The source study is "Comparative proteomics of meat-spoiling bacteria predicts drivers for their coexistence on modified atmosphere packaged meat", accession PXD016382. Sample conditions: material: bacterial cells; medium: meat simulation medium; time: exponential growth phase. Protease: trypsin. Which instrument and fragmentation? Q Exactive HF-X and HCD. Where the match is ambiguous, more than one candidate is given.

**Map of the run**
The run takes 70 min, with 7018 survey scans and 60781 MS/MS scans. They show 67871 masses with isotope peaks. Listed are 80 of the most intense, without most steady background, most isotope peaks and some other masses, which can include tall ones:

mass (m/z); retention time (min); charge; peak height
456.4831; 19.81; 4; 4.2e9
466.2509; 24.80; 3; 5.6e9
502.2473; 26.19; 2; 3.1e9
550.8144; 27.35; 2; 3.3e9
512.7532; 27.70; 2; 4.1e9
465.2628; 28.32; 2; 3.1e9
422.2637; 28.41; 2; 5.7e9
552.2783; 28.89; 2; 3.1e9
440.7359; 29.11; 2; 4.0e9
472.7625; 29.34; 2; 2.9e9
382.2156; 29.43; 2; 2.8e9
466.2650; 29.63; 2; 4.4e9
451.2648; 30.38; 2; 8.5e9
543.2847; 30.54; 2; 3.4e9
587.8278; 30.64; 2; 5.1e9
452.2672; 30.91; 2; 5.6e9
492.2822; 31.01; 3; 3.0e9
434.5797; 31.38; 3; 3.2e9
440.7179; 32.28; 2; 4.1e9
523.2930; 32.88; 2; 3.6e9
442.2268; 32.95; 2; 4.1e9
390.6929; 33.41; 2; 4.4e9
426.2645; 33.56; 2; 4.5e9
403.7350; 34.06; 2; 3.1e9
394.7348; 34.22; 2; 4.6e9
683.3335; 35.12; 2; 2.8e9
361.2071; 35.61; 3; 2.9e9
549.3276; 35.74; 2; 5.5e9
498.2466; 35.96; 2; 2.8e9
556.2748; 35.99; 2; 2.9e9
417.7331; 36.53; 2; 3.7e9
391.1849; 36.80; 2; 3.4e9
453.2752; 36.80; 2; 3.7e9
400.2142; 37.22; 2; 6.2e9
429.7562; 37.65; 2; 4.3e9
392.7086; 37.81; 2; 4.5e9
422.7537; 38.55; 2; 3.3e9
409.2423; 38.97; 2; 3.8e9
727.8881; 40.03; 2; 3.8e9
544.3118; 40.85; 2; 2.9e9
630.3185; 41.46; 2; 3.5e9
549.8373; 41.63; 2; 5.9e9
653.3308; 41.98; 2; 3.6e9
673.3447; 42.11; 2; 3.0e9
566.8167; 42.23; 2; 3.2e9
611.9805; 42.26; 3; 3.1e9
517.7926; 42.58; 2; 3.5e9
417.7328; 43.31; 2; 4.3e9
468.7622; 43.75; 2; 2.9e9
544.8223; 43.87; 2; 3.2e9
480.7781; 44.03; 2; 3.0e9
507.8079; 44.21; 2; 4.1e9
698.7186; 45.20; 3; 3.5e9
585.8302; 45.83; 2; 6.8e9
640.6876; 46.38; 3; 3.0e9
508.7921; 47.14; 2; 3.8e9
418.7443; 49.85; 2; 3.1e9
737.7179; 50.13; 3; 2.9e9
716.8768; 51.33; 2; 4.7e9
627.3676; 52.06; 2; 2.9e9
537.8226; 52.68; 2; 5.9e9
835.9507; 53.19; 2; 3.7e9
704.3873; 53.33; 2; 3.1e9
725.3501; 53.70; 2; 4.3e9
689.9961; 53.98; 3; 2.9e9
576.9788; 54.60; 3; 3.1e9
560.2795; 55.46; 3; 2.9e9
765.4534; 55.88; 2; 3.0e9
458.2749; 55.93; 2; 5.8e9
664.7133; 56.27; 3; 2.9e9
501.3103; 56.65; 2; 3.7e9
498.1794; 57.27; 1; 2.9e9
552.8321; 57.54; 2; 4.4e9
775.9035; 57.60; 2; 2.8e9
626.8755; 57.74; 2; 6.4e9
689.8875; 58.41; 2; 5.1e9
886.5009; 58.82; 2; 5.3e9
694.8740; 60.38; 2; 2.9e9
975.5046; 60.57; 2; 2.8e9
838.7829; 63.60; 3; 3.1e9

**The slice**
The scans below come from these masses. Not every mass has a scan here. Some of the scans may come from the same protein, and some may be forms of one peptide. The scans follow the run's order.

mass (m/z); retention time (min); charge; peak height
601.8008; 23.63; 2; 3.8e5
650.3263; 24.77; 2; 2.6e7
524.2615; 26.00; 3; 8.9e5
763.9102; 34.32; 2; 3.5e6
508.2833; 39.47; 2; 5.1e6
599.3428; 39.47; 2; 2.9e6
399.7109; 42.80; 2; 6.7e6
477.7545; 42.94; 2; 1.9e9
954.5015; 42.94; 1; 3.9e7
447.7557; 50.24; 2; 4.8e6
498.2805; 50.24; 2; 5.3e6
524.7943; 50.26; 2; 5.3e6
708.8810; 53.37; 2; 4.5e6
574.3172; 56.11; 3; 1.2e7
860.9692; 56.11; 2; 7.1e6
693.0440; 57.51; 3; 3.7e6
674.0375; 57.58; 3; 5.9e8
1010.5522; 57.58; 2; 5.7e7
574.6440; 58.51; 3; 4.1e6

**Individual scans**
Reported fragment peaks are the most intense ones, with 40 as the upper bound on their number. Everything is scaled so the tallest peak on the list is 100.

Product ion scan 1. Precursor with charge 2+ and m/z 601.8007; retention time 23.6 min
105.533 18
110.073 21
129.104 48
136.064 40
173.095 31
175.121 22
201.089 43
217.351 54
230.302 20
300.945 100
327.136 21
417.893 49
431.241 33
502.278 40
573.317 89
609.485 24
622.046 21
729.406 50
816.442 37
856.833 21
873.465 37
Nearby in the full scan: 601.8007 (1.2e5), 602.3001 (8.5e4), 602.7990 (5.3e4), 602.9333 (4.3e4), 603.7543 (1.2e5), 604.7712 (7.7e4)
Ranking:
  AEEGSGVAAGGAAR (99%)
Fragment ions: a2+ (173.095), y1+ (175.121), b2+ (201.089), y5+ (431.241), y6+ (502.278), y7+ (573.317), y9+ (729.406), y10+ (816.442), y11+ (873.465)

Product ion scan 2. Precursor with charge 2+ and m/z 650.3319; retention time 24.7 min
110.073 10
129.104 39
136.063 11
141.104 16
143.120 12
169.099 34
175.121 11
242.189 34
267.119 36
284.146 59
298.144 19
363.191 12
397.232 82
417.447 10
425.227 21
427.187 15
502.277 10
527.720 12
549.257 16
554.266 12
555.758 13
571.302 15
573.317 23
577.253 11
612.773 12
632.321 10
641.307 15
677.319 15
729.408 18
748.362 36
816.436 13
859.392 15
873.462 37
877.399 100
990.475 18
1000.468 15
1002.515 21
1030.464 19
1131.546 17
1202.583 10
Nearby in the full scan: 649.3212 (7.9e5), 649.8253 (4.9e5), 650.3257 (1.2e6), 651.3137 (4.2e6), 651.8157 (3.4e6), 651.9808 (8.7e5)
Compared with scan 1, this peptide measures about 97.06 Da heavier. Recurring here: scan 1's y1+, y6+, y7+, y9+, y10+ and y11+. Moved by the same mass: scan 1's b2+ to 298.144 (b3+ here).
Ranking:
  PAEEGSGVAAGGAAR (90%)
Fragment ions: a2+ (141.104), b2+ (169.099), y1+ (175.121), b3+ (298.144), b4+ (427.187), y6+ (502.277), y7+ (573.317), precursor-H2O++ (641.307), y9+ (729.408), y10+ (816.436), y11+ (873.462), y12+ (1002.515), y13+ (1131.546), y14+ (1202.583)

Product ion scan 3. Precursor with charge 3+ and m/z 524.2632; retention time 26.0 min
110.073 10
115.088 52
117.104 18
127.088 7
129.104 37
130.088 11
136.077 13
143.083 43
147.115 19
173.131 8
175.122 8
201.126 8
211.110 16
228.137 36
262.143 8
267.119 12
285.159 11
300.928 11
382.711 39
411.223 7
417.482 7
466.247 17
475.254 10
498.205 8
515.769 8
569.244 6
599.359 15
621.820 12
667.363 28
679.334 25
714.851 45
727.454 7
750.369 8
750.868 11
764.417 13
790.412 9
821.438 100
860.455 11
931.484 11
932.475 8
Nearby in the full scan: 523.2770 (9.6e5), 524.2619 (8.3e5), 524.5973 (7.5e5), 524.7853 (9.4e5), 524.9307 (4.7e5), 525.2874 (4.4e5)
Ranking: unidentified

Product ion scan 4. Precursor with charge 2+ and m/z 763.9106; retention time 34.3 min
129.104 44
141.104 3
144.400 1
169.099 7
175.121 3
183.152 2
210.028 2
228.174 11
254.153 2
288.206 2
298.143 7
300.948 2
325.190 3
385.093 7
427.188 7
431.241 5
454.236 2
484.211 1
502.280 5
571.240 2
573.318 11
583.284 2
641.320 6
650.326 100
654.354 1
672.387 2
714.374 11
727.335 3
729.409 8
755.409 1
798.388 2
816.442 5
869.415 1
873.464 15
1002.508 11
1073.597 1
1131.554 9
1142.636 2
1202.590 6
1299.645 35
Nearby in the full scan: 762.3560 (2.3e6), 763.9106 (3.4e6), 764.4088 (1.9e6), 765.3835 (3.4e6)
Compared with scan 2, the neutral mass is about 227.16 Da heavier. Recurring here: that scan's y6+, y7+, y9+, y10+, y11+, y12+, y13+ and y14+. Shifted by that mass: scan 2's b4+ to 654.354 (b6+ here).
Ranking:
  VKPAEEGSGVAAGGAAR (99%)
Fragment ions: int PA-CO (141.104), int PA (169.099), y1+ (175.121), b2+ (228.174), int PAE (298.143), int PAEE (427.188), y5+ (431.241), int PAEEG (484.211), y6+ (502.280), int PAEEGS (571.240), y7+ (573.318), y15-H2O++ (641.320), y15++ (650.326), b6+ (654.354), y8+ (672.387), y16++ (714.374), y9+ (729.409), y10+ (816.442), y11+ (873.464), y12+ (1002.508), y13+ (1131.554), y14+ (1202.590), y15+ (1299.645)

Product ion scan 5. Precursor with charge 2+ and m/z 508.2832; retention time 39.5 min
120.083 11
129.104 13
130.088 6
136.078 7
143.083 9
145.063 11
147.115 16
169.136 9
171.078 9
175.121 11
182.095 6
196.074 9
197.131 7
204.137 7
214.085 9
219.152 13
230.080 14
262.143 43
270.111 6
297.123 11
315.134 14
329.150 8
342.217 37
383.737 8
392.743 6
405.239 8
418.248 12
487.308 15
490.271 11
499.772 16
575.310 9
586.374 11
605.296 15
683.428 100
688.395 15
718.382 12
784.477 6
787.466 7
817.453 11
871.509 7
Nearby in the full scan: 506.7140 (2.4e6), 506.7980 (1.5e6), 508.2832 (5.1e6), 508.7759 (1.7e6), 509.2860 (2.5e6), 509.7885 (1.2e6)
Ranking:
  GSSTPVNVVR (99%)
Fragment ions: b2+ (145.063), int PV-CO (169.136), y1+ (175.121), int PV (197.131), b3-H2O+ (214.085), b4-H2O+ (315.134), y6++ (342.217), y7-H2O++ (383.737), y7++ (392.743), y4+ (487.308), precursor-NH3++ (499.772), y5+ (586.374), y6+ (683.428), y7+ (784.477), y8+ (871.509)

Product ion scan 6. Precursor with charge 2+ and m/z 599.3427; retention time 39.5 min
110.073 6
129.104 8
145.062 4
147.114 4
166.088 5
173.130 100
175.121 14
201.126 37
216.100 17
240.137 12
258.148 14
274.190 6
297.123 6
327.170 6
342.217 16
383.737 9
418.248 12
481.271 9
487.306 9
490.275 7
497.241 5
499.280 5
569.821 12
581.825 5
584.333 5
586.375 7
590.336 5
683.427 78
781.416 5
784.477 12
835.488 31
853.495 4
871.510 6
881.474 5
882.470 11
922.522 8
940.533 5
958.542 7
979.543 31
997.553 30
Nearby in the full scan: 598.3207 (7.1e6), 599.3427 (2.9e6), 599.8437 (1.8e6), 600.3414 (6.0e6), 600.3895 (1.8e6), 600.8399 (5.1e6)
Compared with scan 5, the neutral mass is about 182.12 Da heavier. The two peak together, so the shorter may have broken off the longer in the ion source. Recurring here: that scan's y1+, y4+, y5+, y6+, y6++, y7+ and y8+.
Ranking:
  SLGS(-h2o)STPVNVVR (55%)
  SLGSS(-h2o)TPVNVVR (30%)
The site of the modification is ambiguous.
Fragment ions under the best match: a2+ (173.130), y1+ (175.121), b2+ (201.126), b3-H2O+ (240.137), b3+ (258.148), y2+ (274.190), b4+ (327.170), y6++ (342.217), y7-H2O++ (383.737), y4+ (487.306), y10-H2O++ (490.275), b6-H2O+ (497.241), y10++ (499.280), y5+ (586.375), precursor-H2O++ (590.336), y6+ (683.427), y7+ (784.477), y8-H2O+ (853.495), y8+ (871.510), y9-H2O+ (922.522), y9+ (940.533), y10-H2O+ (979.543), y10+ (997.553)

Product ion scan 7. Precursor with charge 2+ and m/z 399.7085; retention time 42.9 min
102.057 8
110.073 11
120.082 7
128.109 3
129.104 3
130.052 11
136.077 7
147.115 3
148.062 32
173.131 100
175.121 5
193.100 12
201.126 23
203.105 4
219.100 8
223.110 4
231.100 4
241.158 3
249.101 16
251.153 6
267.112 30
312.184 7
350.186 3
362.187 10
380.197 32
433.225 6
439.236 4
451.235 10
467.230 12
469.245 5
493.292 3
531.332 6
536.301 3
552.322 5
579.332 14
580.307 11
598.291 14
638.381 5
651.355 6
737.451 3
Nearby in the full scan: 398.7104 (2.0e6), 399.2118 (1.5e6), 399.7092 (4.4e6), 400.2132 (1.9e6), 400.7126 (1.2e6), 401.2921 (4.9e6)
Ranking:
  SLEHLAE (98%)
Fragment ions: Imm-E (102.057), Imm-H (110.073), y1-H2O+ (130.052), y1+ (148.062), a2+ (173.131), b2+ (201.126), y2+ (219.100), int EH-H2O (249.101), int HL (251.153), int EH (267.112), int LEH-H2O (362.187), int LEH (380.197), a4+ (439.236), y4-H2O+ (451.235), b4+ (467.230), y4+ (469.245), y5+ (598.291), b6+ (651.355)

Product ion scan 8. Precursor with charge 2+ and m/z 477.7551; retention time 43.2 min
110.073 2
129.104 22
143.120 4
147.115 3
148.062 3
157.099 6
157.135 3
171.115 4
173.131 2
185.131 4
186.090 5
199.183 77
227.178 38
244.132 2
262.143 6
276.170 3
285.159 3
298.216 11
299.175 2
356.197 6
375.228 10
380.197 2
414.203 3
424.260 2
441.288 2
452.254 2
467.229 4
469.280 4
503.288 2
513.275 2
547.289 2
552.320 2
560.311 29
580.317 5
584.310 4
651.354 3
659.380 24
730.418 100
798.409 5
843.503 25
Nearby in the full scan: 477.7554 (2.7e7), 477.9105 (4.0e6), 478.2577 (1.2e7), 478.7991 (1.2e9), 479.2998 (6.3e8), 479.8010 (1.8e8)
Ranking:
  GVSLEHLAE (90%)
Fragment ions: Imm-H (110.073), a2+ (129.104), y1+ (148.062), b2+ (157.099), b3+ (244.132), y7+ (798.409)

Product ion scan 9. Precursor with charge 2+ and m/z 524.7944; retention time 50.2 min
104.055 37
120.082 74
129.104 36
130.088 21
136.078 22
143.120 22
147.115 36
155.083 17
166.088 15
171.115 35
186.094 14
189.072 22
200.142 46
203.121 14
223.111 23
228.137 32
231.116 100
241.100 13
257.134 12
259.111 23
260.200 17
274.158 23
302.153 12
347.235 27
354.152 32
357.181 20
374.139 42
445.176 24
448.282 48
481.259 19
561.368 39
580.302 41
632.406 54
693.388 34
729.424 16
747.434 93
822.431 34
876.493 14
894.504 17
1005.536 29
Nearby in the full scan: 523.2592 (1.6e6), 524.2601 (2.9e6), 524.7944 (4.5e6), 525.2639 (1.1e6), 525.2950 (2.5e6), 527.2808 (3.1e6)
Ranking:
  AT(-h2o)FDALTSLK (80%)
  ATFD(-h2o)ALTSLK (5%)
The site of the modification is ambiguous.
Fragment ions under the best match: Imm-F (120.082), y1-H2O+ (129.104), y1-NH3+ (130.088), y1+ (147.115), b2+ (155.083), int T(-h2o)F-CO (203.121), int T(-h2o)F (231.116), y2+ (260.200), a3+ (274.158), b3+ (302.153), y3+ (347.235), y4+ (448.282), y5+ (561.368), y6+ (632.406), y7-H2O+ (729.424), y7+ (747.434), y8-H2O+ (876.493), y8+ (894.504)

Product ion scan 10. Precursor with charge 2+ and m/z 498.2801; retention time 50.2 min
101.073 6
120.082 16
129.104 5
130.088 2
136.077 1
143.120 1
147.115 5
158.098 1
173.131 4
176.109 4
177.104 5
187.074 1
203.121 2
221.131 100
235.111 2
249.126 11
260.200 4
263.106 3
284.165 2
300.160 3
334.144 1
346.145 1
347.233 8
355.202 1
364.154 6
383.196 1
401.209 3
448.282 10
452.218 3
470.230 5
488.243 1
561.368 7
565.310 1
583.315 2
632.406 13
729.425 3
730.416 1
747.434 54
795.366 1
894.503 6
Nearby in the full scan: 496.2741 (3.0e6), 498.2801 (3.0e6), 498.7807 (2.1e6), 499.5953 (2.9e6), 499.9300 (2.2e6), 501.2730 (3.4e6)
Ranking:
  TFDALTSLK (99%)
Fragment ions: Imm-F (120.082), y1-H2O+ (129.104), y1-NH3+ (130.088), y1+ (147.115), int DA (187.074), a2+ (221.131), int FD-CO (235.111), b2+ (249.126), y2+ (260.200), int FD (263.106), int DAL (300.160), int FDA (334.144), b3-H2O+ (346.145), y3+ (347.233), b3+ (364.154), int DALT (401.209), y4+ (448.282), y5+ (561.368), y6+ (632.406), y7-H2O+ (729.425), y7+ (747.434), y8+ (894.503)

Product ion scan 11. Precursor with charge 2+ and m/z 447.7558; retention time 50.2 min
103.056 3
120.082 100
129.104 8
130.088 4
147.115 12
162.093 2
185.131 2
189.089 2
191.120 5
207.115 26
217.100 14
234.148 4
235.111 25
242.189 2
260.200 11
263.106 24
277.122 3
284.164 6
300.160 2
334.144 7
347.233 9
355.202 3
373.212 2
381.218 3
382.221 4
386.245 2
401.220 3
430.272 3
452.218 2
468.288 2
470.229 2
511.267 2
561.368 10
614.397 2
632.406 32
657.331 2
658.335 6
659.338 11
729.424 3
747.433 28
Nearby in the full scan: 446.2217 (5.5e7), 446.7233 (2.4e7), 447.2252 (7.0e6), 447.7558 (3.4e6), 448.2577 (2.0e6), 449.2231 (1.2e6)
Compared with scan 10, the neutral mass is about 101.05 Da lighter. The two peak together, so the shorter may have broken off the longer in the ion source. Shared peaks include that scan's y1+, y2+, y3+, y5+, y6+ and y7+. Shifted by that mass: that scan's b3+ to 263.106 (b2+ here).
Ranking:
  FDALTSLK (99%)
Fragment ions: Imm-F (120.082), y1-H2O+ (129.104), y1-NH3+ (130.088), y1+ (147.115), int AL (185.131), int TS (189.089), a2+ (235.111), y2-H2O+ (242.189), y2+ (260.200), b2+ (263.106), int DAL (300.160), b3+ (334.144), y3+ (347.233), int ALTS (373.212), y4-H2O+ (430.272), y5+ (561.368), y6-H2O+ (614.397), y6+ (632.406), y7-H2O+ (729.424), y7+ (747.433)

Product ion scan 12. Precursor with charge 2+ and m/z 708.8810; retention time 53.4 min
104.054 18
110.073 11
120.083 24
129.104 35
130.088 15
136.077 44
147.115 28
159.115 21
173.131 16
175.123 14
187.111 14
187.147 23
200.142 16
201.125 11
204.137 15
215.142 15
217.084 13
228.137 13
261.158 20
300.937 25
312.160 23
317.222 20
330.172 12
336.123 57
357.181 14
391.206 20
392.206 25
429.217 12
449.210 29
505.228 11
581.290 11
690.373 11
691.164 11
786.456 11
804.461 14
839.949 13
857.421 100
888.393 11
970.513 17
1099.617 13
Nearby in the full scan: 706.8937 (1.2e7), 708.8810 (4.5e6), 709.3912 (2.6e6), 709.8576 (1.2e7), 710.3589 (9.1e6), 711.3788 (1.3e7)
Ranking: no peptide assigned

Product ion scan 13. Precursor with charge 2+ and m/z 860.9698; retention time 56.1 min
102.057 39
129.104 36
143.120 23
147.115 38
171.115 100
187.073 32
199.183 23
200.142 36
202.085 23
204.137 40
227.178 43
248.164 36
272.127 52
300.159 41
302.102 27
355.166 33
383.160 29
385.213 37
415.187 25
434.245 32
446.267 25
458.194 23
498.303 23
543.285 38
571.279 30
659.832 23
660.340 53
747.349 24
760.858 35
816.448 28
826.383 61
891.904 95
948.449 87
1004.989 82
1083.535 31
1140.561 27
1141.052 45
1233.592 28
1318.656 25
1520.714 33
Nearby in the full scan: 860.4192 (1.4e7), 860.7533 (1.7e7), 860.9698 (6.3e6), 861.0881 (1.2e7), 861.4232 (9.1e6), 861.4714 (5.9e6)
Ranking:
  SNNIDKLYDIVLEGK (90%)
Fragment ions: Imm-E (102.057), y1-H2O+ (129.104), y1+ (147.115), b2+ (202.085), y2+ (204.137), y4+ (446.267)

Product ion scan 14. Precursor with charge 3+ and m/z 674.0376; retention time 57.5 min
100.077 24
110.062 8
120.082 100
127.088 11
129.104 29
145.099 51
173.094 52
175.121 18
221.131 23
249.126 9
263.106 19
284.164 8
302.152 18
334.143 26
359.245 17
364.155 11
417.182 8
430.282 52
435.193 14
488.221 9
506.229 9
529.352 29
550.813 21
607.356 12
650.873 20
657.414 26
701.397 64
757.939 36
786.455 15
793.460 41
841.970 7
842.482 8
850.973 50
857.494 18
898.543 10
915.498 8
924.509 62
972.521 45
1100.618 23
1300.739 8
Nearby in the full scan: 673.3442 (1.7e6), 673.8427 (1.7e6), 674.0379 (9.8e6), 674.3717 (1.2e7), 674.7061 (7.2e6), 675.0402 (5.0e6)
Ranking:
  ATFDALTSLKDAEQVAALR (99%)
Fragment ions: Imm-F (120.082), a2+ (145.099), b2+ (173.094), y1+ (175.121), int TF-CO (221.131), int TF (249.126), int FD (263.106), b3-H2O+ (302.152), int FDA (334.143), y3+ (359.245), int TFD (364.155), b4-H2O+ (417.182), y4+ (430.282), b4+ (435.193), b5-H2O+ (488.221), b5+ (506.229), y5+ (529.352), y10++ (550.813), y11++ (607.356), y12++ (650.873), y6+ (657.414), y13++ (701.397), y14++ (757.939), y7+ (786.455), y15++ (793.460), y16-H2O++ (841.970), y16++ (850.973), y8+ (857.494), y17-H2O++ (915.498), y17++ (924.509), y9+ (972.521), y10+ (1100.618), y12+ (1300.739)

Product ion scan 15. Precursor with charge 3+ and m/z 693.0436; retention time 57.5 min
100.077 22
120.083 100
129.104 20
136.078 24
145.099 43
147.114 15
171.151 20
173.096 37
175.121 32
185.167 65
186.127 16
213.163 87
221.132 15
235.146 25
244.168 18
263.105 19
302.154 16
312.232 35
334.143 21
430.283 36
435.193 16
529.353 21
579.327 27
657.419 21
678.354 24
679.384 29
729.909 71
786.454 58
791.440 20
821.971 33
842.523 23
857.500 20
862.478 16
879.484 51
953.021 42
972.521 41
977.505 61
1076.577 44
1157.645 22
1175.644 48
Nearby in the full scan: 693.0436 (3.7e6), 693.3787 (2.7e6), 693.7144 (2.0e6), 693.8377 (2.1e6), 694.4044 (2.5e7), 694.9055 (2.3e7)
Compared with scan 14, the neutral mass is about 57.02 Da heavier. Shared peaks include that scan's b4+, y1+, y4+, y5+, y6+, y7+, y8+ and y9+. Moved by the same mass, divided by the ion's charge: that scan's y10+ to 1157.645, y10++ to 579.327, y12++ to 679.384, y13++ to 729.909, y15++ to 821.971.
Ranking:
  ATFDALTSLK(cam)DAEQVAALR (90%)
Fragment ions: Imm-F (120.083), a2+ (145.099), b2+ (173.096), y1+ (175.121), int FD (263.105), b3-H2O+ (302.154), int FDA (334.143), y4+ (430.283), b4+ (435.193), y5+ (529.353), y10++ (579.327), y6+ (657.419), y12++ (679.384), y13++ (729.909), y7+ (786.454), y15++ (821.971), y8+ (857.500), y16++ (879.484), y17++ (953.021), y9+ (972.521), y10+ (1157.645)

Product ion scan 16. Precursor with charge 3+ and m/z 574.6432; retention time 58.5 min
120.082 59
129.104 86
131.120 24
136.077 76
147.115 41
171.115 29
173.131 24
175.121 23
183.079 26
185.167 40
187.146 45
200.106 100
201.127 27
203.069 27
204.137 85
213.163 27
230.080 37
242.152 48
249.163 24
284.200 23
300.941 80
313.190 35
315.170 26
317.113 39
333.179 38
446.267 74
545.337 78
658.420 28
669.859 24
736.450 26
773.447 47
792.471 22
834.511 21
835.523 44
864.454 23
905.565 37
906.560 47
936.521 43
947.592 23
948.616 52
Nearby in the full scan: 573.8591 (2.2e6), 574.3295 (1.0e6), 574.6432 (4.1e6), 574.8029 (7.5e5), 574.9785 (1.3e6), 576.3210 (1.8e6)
Compared with scan 13, this peptide measures about 0.98 Da heavier. Recurring here: scan 13's y1+, y2+ and y4+. Moved by the same mass: that scan's b2+ to 203.069.
Ranking:
  SN(deam)NIDKLYDIVLEGK (95%)
Fragment ions: y1-H2O+ (129.104), Imm-Y (136.077), y1+ (147.115), b2+ (203.069), y2+ (204.137), y3-H2O+ (315.170), b3+ (317.113), y3+ (333.179), y4+ (446.267), y5+ (545.337), y6+ (658.420), y7+ (773.447), y8+ (936.521)

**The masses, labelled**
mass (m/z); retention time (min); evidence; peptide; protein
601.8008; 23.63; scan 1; AEEGSGVAAGGAAR; rpsE
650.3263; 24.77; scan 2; PAEEGSGVAAGGAAR; rpsE
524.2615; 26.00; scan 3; unlabelled; -
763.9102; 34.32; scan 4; VKPAEEGSGVAAGGAAR; rpsE
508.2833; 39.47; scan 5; GSSTPVNVVR; rpsE
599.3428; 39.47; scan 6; SLGS(-h2o)STPVNVVR (site uncertain); rpsE
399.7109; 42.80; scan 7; SLEHLAE; rpsE
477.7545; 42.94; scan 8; GVSLEHLAE; rpsE
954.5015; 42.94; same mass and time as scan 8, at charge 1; GVSLEHLAE; rpsE
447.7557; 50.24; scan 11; FDALTSLK; rpsE
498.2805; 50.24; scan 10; TFDALTSLK; rpsE
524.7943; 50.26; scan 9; AT(-h2o)FDALTSLK (site uncertain); rpsE
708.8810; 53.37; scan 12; unlabelled; -
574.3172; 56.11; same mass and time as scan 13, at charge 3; SNNIDKLYDIVLEGK; nusB
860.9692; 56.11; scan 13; SNNIDKLYDIVLEGK; nusB
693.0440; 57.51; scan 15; ATFDALTSLK(cam)DAEQVAALR; rpsE
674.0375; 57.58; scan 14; ATFDALTSLKDAEQVAALR; rpsE
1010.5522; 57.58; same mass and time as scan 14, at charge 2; ATFDALTSLKDAEQVAALR; rpsE
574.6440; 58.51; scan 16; SN(deam)NIDKLYDIVLEGK; nusB

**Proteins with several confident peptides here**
- Scans 1, 2, 4, 5, 6, 7, 8, 9, 10, 11, 14 and 15: 11 peptides of Small ribosomal subunit protein uS5 (rpsE, A0AB35FZU4). These scans cover residues 98-114 and 129-168 of its 168 residues.